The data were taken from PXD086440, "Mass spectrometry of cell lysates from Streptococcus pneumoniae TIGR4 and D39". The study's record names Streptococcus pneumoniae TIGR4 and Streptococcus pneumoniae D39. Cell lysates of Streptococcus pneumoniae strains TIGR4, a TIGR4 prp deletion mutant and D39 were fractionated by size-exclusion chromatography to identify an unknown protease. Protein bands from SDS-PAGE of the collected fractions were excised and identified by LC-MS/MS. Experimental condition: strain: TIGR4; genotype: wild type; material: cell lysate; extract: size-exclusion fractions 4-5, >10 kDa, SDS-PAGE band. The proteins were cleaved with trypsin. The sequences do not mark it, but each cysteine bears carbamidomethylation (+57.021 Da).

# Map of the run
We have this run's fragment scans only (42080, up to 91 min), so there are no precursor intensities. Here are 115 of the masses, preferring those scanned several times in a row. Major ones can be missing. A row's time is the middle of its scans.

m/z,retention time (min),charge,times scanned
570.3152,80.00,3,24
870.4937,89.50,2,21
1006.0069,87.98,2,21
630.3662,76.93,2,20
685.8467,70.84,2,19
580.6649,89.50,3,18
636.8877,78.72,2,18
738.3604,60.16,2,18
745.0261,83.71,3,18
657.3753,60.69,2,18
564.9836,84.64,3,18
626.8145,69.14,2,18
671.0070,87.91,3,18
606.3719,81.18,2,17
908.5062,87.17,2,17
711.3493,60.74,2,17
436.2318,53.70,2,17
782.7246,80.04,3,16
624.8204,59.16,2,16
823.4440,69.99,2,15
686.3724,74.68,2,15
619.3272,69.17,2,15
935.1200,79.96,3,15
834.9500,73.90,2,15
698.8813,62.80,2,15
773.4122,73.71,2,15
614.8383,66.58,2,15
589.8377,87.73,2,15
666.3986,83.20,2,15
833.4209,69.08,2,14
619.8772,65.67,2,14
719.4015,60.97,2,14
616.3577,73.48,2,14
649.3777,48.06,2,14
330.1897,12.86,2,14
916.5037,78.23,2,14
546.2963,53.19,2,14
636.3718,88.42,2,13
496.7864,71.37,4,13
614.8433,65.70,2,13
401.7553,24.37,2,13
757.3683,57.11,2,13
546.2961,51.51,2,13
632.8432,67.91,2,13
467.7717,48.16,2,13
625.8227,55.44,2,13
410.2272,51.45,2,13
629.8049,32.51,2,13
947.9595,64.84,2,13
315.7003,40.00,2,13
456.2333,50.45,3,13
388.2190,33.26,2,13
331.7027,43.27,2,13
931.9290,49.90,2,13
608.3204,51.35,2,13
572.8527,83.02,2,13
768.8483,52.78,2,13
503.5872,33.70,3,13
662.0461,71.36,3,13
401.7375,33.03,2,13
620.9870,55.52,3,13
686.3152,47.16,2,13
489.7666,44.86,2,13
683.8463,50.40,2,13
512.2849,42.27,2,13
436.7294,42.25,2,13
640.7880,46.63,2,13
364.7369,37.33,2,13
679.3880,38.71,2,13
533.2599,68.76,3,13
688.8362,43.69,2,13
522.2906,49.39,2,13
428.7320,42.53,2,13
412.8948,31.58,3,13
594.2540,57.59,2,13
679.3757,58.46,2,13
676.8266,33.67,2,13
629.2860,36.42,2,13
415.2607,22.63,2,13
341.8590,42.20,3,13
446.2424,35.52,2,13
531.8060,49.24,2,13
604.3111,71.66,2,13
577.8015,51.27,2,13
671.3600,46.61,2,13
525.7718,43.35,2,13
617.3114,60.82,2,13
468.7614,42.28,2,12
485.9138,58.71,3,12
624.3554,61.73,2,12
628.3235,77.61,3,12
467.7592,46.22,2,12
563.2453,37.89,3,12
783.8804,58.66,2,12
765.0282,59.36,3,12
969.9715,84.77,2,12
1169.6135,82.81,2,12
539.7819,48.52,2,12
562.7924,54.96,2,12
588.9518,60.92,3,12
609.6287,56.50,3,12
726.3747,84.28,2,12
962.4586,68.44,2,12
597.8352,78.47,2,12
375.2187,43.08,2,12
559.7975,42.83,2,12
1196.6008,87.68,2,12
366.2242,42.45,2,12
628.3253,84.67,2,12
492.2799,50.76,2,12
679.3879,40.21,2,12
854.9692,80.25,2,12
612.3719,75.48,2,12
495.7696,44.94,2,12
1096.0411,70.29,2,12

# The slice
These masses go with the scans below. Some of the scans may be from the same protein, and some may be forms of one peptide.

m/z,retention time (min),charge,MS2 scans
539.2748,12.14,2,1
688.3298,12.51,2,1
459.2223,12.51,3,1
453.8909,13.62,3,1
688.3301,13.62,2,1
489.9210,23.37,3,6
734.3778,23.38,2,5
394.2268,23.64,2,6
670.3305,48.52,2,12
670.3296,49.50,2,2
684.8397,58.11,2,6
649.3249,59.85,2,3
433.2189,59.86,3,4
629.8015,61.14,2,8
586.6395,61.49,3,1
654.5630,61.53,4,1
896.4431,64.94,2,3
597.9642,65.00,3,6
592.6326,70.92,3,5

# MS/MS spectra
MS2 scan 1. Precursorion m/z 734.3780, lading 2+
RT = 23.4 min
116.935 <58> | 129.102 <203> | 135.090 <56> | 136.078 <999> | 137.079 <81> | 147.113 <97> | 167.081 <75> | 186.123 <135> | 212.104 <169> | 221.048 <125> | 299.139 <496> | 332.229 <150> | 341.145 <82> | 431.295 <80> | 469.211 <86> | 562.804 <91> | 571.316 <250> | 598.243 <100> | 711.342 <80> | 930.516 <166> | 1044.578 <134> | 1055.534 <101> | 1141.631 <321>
Explained peaks:
147.113 → y1 +K
332.229 → y3 +GK
431.295 → y4 +V
930.516 → y8
1044.578 → y9 +N
1141.631 → y10 +P
571.316 → y10(2+)
129.102 → y1-18
562.804 → y10-17(2+)
299.139 → a2
186.123 → int GK
212.104 → int PN
341.145 → int PNE
598.243 → int PNEQE
136.078 → Imm-Y
Candidate: YYPNEQELVGKK
Probability: 99%

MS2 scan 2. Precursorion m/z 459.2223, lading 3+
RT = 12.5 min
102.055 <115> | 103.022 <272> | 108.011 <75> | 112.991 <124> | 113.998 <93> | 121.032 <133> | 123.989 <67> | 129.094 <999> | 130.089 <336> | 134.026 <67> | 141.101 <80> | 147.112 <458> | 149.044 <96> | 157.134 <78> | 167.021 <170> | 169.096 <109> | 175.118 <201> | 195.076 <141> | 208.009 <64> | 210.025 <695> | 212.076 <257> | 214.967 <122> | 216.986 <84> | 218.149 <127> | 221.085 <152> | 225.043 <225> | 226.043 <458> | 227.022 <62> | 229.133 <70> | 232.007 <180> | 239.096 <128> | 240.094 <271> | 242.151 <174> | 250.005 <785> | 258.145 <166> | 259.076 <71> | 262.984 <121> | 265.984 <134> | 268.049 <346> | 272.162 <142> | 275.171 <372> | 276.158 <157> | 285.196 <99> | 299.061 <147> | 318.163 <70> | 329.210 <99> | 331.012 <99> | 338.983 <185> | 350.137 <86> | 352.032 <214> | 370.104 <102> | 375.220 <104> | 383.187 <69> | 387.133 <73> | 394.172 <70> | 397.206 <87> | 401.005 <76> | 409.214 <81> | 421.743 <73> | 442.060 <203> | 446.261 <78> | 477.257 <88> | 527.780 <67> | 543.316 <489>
Explained peaks:
147.112 → y1 +K
276.158 → y2 +E
375.220 → y3 +V
446.261 → y4 +A
543.316 → y5 +P
272.162 → y5(2+)
421.743 → y8(2+) +GNK
130.089 → y1-17
258.145 → y2-18
477.257 → y9-18(2+)
240.094 → b2-18
387.133 → b3-18
102.055 → a1
397.206 → int PAVE
Candidate: EQM[+15.9949]EGNKPAVEK
Probability: 99%

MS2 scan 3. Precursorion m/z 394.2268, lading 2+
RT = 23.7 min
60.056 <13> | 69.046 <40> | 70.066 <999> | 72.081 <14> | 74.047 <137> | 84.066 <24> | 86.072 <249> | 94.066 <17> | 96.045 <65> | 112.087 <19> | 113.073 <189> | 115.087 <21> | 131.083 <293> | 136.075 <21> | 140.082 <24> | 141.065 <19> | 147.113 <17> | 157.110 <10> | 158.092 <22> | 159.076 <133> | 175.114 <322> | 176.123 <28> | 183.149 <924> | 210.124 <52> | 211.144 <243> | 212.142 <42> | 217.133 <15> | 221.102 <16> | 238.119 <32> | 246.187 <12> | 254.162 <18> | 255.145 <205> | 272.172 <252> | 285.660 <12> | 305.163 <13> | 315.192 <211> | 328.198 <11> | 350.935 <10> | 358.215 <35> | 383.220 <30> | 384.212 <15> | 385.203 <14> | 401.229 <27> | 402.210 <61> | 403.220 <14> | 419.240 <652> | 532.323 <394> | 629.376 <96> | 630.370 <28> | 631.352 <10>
Explained peaks:
272.172 → y2 +PR
419.240 → y3 +F
532.323 → y4 +I
629.376 → y5 +P
315.192 → y5(2+)
159.076 → b2 +GT
157.110 → y1-18
158.092 → y1-17
254.162 → y2-18
255.145 → y2-17
401.229 → y3-18
402.210 → y3-17
141.065 → b2-18
238.119 → b3-18
131.083 → a2
183.149 → int PI-28
211.144 → int PI
358.215 → int PIF
70.066 → Imm-P
112.087 → Imm-R-17
Candidate: GTPIFPR
Probability: 99%

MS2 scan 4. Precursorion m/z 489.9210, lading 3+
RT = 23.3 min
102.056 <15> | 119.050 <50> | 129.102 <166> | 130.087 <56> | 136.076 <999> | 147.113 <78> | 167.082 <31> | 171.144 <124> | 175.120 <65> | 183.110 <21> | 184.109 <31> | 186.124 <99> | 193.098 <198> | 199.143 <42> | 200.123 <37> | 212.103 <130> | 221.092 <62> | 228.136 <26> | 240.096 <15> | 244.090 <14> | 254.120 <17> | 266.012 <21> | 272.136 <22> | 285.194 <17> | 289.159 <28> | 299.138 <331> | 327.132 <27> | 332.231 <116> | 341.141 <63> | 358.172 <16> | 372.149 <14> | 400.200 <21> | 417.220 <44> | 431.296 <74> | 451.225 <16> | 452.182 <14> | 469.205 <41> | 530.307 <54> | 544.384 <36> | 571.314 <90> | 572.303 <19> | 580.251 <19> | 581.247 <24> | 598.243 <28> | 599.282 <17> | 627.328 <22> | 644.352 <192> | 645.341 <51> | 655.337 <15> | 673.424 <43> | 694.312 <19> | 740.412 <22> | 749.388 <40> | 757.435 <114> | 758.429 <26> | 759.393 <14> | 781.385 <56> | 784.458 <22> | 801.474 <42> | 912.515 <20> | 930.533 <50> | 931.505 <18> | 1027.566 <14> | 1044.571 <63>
The same neutral mass as scan 1, at another charge and at about the same time. Recurring here: scan 1's y1, y3, y4, y8, y9 and y10(2+).
Explained peaks:
147.113 → y1 +K
332.231 → y3 +GK
431.296 → y4 +V
544.384 → y5 +L
673.424 → y6 +E
801.474 → y7 +Q
930.533 → y8 +E
1044.571 → y9 +N
571.314 → y10(2+) +P
327.132 → b2 +YY
129.102 → y1-18
130.087 → y1-17
784.458 → y7-17
912.515 → y8-18
299.138 → a2
184.109 → int PN-28
186.124 → int GK
212.103 → int PN
285.194 → int VGK
372.149 → int NEQ
469.205 → int PNEQ
598.243 → int PNEQE
102.056 → Imm-E
136.076 → Imm-Y
Candidate: YYPNEQELVGKK
Probability: 99%
Another precursor seems to contribute: GYLNLQNR/2 at m/z 489.26, with y1 175.120, b2 221.092, y3 417.220, y4 530.307, y5 644.352, y6 757.435

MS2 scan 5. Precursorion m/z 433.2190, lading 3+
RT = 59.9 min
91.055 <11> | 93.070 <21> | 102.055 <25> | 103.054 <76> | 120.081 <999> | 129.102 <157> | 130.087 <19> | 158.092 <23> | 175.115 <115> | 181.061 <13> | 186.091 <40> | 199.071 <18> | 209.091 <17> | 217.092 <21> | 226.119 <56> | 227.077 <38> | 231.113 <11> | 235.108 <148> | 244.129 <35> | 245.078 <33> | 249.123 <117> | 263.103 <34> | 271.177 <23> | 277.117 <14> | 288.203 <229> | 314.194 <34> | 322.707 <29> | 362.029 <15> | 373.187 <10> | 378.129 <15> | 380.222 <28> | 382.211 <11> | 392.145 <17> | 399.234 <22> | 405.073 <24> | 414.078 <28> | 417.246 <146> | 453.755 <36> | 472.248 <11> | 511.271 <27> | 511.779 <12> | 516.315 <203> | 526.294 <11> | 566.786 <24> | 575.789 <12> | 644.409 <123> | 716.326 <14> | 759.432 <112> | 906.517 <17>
Explained peaks:
288.203 → y2 +IR
417.246 → y3 +E
516.315 → y4 +V
644.409 → y5 +K
322.707 → y5(2+)
759.432 → y6 +D
380.222 → y6(2+)
453.755 → y7(2+) +F
511.271 → y8(2+) +D
575.789 → y9(2+) +E
277.117 → b2 +FE
392.145 → b3 +D
158.092 → y1-17
271.177 → y2-17
399.234 → y3-18
314.194 → y5-17(2+)
566.786 → y9-18(2+)
249.123 → a2
235.108 → int DF-28
244.129 → int DK
245.078 → int ED
263.103 → int DF
378.129 → int DFD
102.055 → Imm-E
120.081 → Imm-F
Candidate: FEDFDKVEIR
Probability: 99%

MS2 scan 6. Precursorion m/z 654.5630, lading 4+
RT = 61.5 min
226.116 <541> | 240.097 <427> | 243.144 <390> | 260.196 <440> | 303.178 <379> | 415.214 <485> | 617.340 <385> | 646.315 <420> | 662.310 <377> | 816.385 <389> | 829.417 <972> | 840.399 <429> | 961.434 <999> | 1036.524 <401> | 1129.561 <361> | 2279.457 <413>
Explained peaks:
260.196 → y2 +LK
617.340 → y5 +EVE
829.417 → y7 +PD
415.214 → y7(2+)
1129.561 → y9 +WN
240.097 → b2-18
Candidate: EQM[+15.9949]EGNKPAVEKEWNPDEVELK
Probability: 60%

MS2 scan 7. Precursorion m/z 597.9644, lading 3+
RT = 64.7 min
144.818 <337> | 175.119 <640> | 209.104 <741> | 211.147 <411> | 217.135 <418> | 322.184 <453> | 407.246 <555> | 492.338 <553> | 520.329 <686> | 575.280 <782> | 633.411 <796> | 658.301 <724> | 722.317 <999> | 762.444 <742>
Explained peaks:
175.119 → y1 +R
407.246 → b4
520.329 → b5 +L
633.411 → b6 +I
762.444 → b7 +E
575.280 → y5-64
722.317 → y6-64
Candidate: VVAHLIEPFM[+15.9949]M[+15.9949]ETSR
Probability: 90%

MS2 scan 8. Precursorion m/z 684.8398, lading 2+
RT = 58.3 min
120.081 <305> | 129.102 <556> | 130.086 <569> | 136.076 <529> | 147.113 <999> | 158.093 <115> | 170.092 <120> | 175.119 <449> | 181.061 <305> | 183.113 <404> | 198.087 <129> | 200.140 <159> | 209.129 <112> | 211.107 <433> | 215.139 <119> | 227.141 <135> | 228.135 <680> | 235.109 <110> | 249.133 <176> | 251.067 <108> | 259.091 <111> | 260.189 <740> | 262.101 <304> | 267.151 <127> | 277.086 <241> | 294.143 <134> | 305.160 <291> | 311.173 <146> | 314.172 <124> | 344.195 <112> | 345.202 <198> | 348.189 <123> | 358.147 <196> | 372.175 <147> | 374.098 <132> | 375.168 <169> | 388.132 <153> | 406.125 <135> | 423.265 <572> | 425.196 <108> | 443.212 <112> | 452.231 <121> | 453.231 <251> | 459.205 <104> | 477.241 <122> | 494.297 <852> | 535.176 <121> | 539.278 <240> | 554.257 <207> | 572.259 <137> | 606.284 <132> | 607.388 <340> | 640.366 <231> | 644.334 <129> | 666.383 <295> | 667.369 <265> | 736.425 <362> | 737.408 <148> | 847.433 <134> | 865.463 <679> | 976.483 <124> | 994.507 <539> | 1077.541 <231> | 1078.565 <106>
Explained peaks:
147.113 → y1 +K
423.265 → y3 +YI
494.297 → y4 +A
607.388 → y5 +I
736.425 → y6 +E
865.463 → y7 +E
994.507 → y8 +E
228.135 → b2 +LN
375.168 → b3 +M[+15.9949]
129.102 → y1-18
130.086 → y1-17
976.483 → y8-18
1077.541 → y9-64
211.107 → b2-17
311.173 → b3-64
358.147 → b3-17
200.140 → a2
235.109 → int AY
259.091 → int EE
277.086 → int M[+15.9949]E
314.172 → int EIA
372.175 → int EEI
388.132 → int EEE
406.125 → int M[+15.9949]EE
443.212 → int EEIA
136.076 → Imm-Y
Candidate: LNM[+15.9949]EEEIAYIK
Probability: 99%

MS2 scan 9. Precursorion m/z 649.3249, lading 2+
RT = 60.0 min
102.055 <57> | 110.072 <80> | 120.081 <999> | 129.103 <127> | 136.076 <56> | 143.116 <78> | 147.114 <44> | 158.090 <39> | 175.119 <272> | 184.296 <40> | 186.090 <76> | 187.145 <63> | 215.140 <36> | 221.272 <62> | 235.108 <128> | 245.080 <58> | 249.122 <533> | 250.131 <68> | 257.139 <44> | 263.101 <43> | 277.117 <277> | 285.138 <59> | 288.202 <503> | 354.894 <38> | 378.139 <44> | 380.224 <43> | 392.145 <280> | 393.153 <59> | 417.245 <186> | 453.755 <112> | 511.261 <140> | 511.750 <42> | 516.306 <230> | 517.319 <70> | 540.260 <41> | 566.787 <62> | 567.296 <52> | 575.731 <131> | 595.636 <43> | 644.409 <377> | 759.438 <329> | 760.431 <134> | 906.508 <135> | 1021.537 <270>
Same neutral mass as scan 5, at another charge and at about the same time. Shared peaks include that scan's y2, y3, y4, y5, y6, y6(2+), y7(2+) and y8(2+).
Explained peaks:
175.119 → y1 +R
288.202 → y2 +I
417.245 → y3 +E
516.306 → y4 +V
644.409 → y5 +K
759.438 → y6 +D
380.224 → y6(2+)
906.508 → y7 +F
453.755 → y7(2+)
1021.537 → y8 +D
511.261 → y8(2+)
277.117 → b2 +FE
392.145 → b3 +D
158.090 → y1-17
566.787 → y9-18(2+)
249.122 → a2
235.108 → int DF-28
263.101 → int DF
102.055 → Imm-E
120.081 → Imm-F
Candidate: FEDFDKVEIR
Probability: 99%

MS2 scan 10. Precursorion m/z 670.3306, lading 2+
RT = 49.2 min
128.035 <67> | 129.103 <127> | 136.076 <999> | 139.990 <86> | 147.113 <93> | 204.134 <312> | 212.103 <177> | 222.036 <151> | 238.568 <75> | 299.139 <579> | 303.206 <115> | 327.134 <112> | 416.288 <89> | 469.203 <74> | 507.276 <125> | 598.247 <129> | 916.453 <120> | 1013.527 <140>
Relative to scan 4, the neutral mass is about 128.09 Da lighter. Shared peaks include that scan's b2 and y1. Moved by the same mass: scan 4's y3 to 204.134 (y2 here), y4 to 303.206 (y3 here), y5 to 416.288 (y4 here).
Explained peaks:
147.113 → y1 +K
204.134 → y2 +G
303.206 → y3 +V
416.288 → y4 +L
1013.527 → y9
327.134 → b2 +YY
129.103 → y1-18
299.139 → a2
212.103 → int PN
469.203 → int PNEQ
598.247 → int PNEQE
136.076 → Imm-Y
Candidate: YYPNEQELVGK
Probability: 99%

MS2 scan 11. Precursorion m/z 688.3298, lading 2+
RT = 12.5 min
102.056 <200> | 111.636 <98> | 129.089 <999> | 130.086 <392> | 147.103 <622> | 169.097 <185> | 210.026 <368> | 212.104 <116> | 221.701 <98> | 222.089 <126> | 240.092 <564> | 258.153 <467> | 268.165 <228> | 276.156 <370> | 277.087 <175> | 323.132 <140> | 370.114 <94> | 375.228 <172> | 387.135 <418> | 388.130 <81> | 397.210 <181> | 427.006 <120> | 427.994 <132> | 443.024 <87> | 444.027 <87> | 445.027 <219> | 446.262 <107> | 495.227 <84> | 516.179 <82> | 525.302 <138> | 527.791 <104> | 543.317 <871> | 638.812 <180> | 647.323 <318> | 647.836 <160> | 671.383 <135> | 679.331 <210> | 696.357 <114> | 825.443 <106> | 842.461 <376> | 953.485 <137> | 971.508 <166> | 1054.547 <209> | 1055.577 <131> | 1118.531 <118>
Same neutral mass as scan 2, at another charge and at about the same time. The peaks in common include scan 2's y2, y3, y4 and y5.
Explained peaks:
276.156 → y2 +EK
375.228 → y3 +V
446.262 → y4 +A
543.317 → y5 +P
842.461 → y8 +GNK
971.508 → y9 +E
1118.531 → y10 +M[+15.9949]
130.086 → y1-17
525.302 → y5-18
825.443 → y8-17
387.135 → b3-18
516.179 → b4-18
102.056 → a1
679.331 → parent-18(2+)
268.165 → int PAV
397.210 → int PAVE
Candidate: EQM[+15.9949]EGNKPAVEK
Probability: 99%

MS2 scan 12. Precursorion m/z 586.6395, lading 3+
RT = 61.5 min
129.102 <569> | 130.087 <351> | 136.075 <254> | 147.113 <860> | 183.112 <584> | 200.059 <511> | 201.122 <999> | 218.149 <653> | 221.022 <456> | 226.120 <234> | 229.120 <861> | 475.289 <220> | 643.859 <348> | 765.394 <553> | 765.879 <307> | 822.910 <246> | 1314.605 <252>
Explained peaks:
147.113 → y1 +K
218.149 → y2 +A
475.289 → y5 +SGI
643.859 → y12(2+)
765.394 → y15(2+) +AGD
822.910 → y16(2+) +D
229.120 → b2 +LD
129.102 → y1-18
130.087 → y1-17
201.122 → a2
Candidate: LDAGDGEDRQILSGIAK
Probability: 90%

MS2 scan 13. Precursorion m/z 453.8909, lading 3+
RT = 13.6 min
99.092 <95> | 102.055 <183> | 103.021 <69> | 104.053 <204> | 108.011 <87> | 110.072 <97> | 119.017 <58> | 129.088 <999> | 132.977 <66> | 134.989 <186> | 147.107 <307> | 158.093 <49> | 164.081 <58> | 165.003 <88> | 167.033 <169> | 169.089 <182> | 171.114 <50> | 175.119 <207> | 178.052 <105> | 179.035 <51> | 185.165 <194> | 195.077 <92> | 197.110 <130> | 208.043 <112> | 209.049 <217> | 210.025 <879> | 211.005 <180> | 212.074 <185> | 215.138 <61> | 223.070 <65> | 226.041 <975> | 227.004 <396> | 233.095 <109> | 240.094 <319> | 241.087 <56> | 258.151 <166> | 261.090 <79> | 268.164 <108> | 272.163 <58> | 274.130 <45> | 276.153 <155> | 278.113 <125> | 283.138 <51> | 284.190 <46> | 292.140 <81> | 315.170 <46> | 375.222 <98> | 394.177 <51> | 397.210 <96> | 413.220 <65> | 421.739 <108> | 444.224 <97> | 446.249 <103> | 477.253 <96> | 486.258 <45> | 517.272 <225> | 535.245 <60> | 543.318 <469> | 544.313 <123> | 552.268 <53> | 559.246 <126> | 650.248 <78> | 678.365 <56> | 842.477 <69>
Against scan 11, this peptide measures about 15.99 Da lighter. Shared peaks include scan 11's y2, y3, y5 and y8.
Explained peaks:
276.153 → y2 +EK
375.222 → y3 +V
543.318 → y5 +PA
272.163 → y5(2+)
842.477 → y8 +GNK
421.739 → y8(2+)
486.258 → y9(2+) +E
413.220 → y8-17(2+)
477.253 → y9-18(2+)
240.094 → b2-18
102.055 → a1
104.053 → Imm-M
Candidate: EQMEGNKPAVEK
Probability: 90%

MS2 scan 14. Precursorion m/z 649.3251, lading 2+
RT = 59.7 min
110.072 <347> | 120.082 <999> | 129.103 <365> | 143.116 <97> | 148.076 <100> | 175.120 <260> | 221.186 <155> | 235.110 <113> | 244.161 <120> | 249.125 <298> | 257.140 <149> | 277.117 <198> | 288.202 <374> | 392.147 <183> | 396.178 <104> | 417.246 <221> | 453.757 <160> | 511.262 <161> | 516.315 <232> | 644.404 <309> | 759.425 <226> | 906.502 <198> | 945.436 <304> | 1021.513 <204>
Same precursor as scan 9 and at about the same time. The peaks in common include that scan's y2, y3, y4, y5, y6, y7, y7(2+) and y8(2+).
Explained peaks:
175.120 → y1 +R
288.202 → y2 +I
417.246 → y3 +E
516.315 → y4 +V
644.404 → y5 +K
759.425 → y6 +D
906.502 → y7 +F
453.757 → y7(2+)
1021.513 → y8 +D
511.262 → y8(2+)
277.117 → b2 +FE
392.147 → b3 +D
249.125 → a2
120.082 → Imm-F
Candidate: FEDFDKVEIR
Probability: 99%

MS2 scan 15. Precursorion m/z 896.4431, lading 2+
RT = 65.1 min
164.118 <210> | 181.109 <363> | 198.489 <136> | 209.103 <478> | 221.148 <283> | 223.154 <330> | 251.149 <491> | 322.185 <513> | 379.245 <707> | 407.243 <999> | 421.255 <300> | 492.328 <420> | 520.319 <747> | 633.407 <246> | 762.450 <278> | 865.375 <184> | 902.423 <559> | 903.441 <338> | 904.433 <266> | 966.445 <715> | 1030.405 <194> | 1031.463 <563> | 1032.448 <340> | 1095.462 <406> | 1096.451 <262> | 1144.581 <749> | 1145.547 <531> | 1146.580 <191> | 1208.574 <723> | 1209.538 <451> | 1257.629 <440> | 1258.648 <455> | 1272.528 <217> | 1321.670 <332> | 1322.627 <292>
The same neutral mass as scan 7, in a different charge state and at about the same time. The peaks in common include scan 7's b4, b5, b6 and b7.
Explained peaks:
407.243 → b4
520.319 → b5 +L
633.407 → b6 +I
762.450 → b7 +E
421.255 → b8-18(2+)
379.245 → a4
492.328 → a5
Candidate: VVAHLIEPFM[+15.9949]M[+15.9949]ETSR
Probability: 90%

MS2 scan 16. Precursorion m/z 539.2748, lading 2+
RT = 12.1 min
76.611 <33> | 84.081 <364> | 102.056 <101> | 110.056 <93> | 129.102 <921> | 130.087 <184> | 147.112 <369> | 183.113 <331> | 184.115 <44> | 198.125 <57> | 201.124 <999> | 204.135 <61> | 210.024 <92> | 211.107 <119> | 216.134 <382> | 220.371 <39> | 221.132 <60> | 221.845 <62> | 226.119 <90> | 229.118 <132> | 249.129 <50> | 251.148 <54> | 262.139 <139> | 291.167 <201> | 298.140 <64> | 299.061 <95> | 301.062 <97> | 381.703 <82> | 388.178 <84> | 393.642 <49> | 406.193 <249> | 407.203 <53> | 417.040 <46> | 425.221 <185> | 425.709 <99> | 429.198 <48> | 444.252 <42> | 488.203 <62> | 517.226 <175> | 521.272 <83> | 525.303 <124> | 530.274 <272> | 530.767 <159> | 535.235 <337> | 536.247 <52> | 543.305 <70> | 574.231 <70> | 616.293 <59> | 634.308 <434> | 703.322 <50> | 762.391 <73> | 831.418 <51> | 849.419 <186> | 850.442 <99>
Explained peaks:
147.112 → y1 +K
262.139 → y2 +D
406.193 → y4 +GS
535.235 → y5 +E
634.308 → y6 +V
762.391 → y7 +K
381.703 → y7(2+)
849.419 → y8 +S
425.221 → y8(2+)
229.118 → b2 +EV
444.252 → b4 +SK
543.305 → b5 +V
129.102 → y1-18
130.087 → y1-17
388.178 → y4-18
517.226 → y5-18
616.293 → y6-18
831.418 → y8-18
211.107 → b2-18
298.140 → b3-18
525.303 → b5-18
102.056 → a1
201.124 → a2
530.274 → parent-18(2+)
530.767 → parent-17(2+)
198.125 → int SK-18
216.134 → int SK
84.081 → Imm-K-17
Candidate: EVSKVEGSDK
Probability: 99%

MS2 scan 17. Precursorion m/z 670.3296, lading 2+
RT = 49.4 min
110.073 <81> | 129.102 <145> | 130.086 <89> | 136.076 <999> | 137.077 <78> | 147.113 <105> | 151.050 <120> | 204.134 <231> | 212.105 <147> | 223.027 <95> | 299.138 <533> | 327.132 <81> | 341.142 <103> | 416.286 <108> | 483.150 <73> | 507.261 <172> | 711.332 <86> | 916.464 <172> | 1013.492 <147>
The same precursor as scan 10 and at about the same time. Recurring here: scan 10's b2, y1, y2 and y4.
Explained peaks:
147.113 → y1 +K
204.134 → y2 +G
416.286 → y4 +LV
916.464 → y8
507.261 → y9(2+) +P
327.132 → b2 +YY
129.102 → y1-18
130.086 → y1-17
299.138 → a2
341.142 → int PNE
711.332 → int PNEQEL
136.076 → Imm-Y
Candidate: YYPNEQELVGK
Probability: 99%

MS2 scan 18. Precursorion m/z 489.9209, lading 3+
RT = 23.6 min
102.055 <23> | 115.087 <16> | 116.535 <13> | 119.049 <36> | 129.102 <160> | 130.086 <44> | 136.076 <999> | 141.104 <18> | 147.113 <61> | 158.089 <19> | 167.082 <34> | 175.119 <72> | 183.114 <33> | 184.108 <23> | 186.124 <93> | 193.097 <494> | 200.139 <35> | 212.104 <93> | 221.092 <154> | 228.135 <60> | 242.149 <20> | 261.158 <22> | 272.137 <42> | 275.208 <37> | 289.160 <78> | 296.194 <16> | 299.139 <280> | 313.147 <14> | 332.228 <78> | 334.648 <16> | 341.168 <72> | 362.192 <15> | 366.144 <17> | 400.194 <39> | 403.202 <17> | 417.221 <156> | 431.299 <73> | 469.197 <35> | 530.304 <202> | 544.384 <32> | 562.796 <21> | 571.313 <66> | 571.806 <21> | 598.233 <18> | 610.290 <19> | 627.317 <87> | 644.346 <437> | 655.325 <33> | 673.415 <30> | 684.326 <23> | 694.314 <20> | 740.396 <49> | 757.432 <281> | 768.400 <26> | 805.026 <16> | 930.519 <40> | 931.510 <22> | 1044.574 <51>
Same precursor as scan 4 and at about the same time. Recurring here: that scan's y1, y3, y4, y5, y6, y8, y9 and y10(2+).
Explained peaks:
147.113 → y1 +K
275.208 → y2 +K
332.228 → y3 +G
431.299 → y4 +V
544.384 → y5 +L
673.415 → y6 +E
930.519 → y8 +EQ
1044.574 → y9 +N
571.313 → y10(2+) +P
129.102 → y1-18
130.086 → y1-17
562.796 → y10-17(2+)
299.139 → a2
102.055 → Imm-E
136.076 → Imm-Y
Candidate: YYPNEQELVGKK
Probability: 99%
Another precursor seems to contribute: GYLNLQNR/2 at m/z 489.26, with y1 175.119, b2 221.092, y2 289.160, y3 417.221, y4 530.304, y5 644.346, y6 757.432

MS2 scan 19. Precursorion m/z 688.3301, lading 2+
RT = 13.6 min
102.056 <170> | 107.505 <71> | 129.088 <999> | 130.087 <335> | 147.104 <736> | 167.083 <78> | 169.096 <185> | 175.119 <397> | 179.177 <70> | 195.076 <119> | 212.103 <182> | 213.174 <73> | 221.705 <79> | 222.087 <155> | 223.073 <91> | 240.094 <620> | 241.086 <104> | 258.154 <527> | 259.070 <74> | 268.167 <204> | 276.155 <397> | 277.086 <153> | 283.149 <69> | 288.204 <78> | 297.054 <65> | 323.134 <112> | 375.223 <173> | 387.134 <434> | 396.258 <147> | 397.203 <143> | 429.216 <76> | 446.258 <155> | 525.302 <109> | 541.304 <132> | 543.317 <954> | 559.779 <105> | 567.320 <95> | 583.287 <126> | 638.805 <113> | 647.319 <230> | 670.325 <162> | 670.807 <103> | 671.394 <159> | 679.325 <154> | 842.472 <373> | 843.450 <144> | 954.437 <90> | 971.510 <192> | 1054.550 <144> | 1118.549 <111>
The same neutral mass as scan 2, in a different charge state. Shared peaks include that scan's y2, y3, y4 and y5.
Explained peaks:
276.155 → y2 +EK
375.223 → y3 +V
446.258 → y4 +A
543.317 → y5 +P
842.472 → y8 +GNK
971.510 → y9 +E
1118.549 → y10 +M[+15.9949]
559.779 → y10(2+)
130.087 → y1-17
525.302 → y5-18
1054.550 → y10-64
240.094 → b2-18
387.134 → b3-18
102.056 → a1
679.325 → parent-18(2+)
169.096 → int PA
268.167 → int PAV
277.086 → int M[+15.9949]E
396.258 → int KPAV
Candidate: EQM[+15.9949]EGNKPAVEK
Probability: 99%

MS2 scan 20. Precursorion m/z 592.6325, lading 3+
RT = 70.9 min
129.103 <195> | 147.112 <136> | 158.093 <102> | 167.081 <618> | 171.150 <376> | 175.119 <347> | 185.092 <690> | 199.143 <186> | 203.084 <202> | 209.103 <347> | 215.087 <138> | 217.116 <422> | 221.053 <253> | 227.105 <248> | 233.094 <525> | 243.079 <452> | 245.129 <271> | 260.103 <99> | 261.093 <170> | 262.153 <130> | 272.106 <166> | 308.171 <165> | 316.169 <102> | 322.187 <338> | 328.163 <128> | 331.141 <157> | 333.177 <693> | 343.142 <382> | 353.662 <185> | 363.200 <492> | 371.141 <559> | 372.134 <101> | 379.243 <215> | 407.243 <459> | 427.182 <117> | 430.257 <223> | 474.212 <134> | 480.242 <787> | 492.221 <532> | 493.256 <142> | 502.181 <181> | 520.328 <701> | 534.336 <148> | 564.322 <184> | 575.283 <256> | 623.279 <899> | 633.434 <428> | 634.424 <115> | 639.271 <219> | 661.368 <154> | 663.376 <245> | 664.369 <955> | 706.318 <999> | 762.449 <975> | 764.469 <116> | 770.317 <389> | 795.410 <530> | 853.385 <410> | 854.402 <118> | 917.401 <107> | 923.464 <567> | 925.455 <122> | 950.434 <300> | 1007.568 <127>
Compared with scan 7, the neutral mass is about 16.00 Da lighter. Recurring here: that scan's b4, b5, b7 and y1.
Explained peaks:
175.119 → y1 +R
262.153 → y2 +S
363.200 → y3 +T
623.279 → y5 +ME
770.317 → y6 +M[+15.9949]
917.401 → y7 +F
199.143 → b2 +VV
407.243 → b4 +AH
520.328 → b5 +L
762.449 → b7 +IE
430.257 → b8(2+) +P
158.093 → y1-17
706.318 → y6-64
853.385 → y7-64
171.150 → a2
308.171 → int VAH
322.187 → int AHL
Candidate: VVAHLIEPFM[+15.9949]METSR
Probability: 75%
Runners-up: VVAHLIEPFMM[+15.9949]ETSR [25%]
Same sequence; the site is what is uncertain.
Another precursor seems to contribute: EMGAMALFGEK/2 at m/z 592.28, with y1 147.112, b2 261.093, y3 333.177, y6 664.369, y7 795.410, y9 923.464

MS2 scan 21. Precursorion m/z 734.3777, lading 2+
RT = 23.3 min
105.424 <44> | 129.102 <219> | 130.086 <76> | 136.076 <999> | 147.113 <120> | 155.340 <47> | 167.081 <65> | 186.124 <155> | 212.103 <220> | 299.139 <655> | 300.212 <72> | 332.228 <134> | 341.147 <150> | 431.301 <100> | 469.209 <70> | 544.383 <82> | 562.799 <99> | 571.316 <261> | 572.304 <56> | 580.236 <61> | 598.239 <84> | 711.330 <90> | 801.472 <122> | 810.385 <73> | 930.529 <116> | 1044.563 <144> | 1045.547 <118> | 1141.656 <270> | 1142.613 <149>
Same neutral mass as scan 18, at another charge and at about the same time. Shared peaks include scan 18's y1, y3, y4, y5, y8, y9 and y10(2+).
Explained peaks:
147.113 → y1 +K
332.228 → y3 +GK
431.301 → y4 +V
544.383 → y5 +L
801.472 → y7 +QE
930.529 → y8 +E
1044.563 → y9 +N
571.316 → y10(2+) +P
129.102 → y1-18
130.086 → y1-17
562.799 → y10-17(2+)
299.139 → a2
186.124 → int GK
212.103 → int PN
341.147 → int PNE
711.330 → int PNEQEL
136.076 → Imm-Y
Candidate: YYPNEQELVGKK
Probability: 99%

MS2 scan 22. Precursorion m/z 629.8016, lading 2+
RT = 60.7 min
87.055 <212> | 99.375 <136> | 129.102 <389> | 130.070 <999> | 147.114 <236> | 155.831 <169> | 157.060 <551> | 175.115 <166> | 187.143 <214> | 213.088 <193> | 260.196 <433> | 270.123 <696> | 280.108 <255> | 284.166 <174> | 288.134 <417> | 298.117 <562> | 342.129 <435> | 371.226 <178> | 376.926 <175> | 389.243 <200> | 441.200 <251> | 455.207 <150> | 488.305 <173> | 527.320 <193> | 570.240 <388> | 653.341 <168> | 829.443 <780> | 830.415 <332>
Explained peaks:
147.114 → y1 +K
260.196 → y2 +L
389.243 → y3 +E
488.305 → y4 +V
829.443 → y7 +PDE
129.102 → y1-18
371.226 → y3-18
298.117 → b2-18
288.134 → a2
342.129 → int PDE
441.200 → int PDEV
570.240 → int PDEVE
87.055 → Imm-N
Candidate: EWNPDEVELK
Probability: 99%

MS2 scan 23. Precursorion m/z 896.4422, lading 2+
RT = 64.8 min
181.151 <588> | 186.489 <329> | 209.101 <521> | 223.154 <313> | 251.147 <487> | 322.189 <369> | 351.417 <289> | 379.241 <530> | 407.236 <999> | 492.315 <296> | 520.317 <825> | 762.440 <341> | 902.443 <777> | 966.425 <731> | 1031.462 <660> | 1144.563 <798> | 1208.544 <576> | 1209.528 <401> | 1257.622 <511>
The same neutral mass as scan 7, in a different charge state and at about the same time. Shared peaks include scan 7's b4, b5 and b7.
Explained peaks:
407.236 → b4
520.317 → b5 +L
762.440 → b7 +IE
322.189 → int AHL
Candidate: VVAHLIEPFM[+15.9949]M[+15.9949]ETSR
Probability: 60%

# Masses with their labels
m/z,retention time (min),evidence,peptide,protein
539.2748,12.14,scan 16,EVSKVEGSDK,metG
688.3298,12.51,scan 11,EQM[+15.9949]EGNKPAVEK,metG
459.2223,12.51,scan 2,EQM[+15.9949]EGNKPAVEK,metG
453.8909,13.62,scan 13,EQMEGNKPAVEK,metG
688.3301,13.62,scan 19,EQM[+15.9949]EGNKPAVEK,metG
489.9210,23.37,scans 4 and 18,YYPNEQELVGKK,metG
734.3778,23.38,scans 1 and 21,YYPNEQELVGKK,metG
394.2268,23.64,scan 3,GTPIFPR,metG
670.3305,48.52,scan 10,YYPNEQELVGK,metG
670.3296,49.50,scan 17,YYPNEQELVGK,metG
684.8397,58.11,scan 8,LNM[+15.9949]EEEIAYIK,metG
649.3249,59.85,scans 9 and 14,FEDFDKVEIR,metG
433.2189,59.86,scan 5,FEDFDKVEIR,metG
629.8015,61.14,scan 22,EWNPDEVELK,metG
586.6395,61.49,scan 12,LDAGDGEDRQILSGIAK,metG
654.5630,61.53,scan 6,EQM[+15.9949]EGNKPAVEKEWNPDEVELK (uncertain),"metG, if the peptide is right"
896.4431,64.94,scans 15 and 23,VVAHLIEPFM[+15.9949]M[+15.9949]ETSR,metG
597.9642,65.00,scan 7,VVAHLIEPFM[+15.9949]M[+15.9949]ETSR,metG
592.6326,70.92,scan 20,VVAHLIEPFM[+15.9949]METSR (site uncertain),metG

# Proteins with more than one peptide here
- Scans 1, 2, 3, 4, 5, 7, 8, 9, 10, 11, 12, 13, 14, 15, 16, 17, 18, 19, 20, 21 and 22: 10 peptides of Methionine--tRNA ligase (metG, P67580). These scans cover residues 467-481, 513-552, 560-569, 575-584 and 590-618 of its 665 residues. Scans 6 and 23 may belong here too.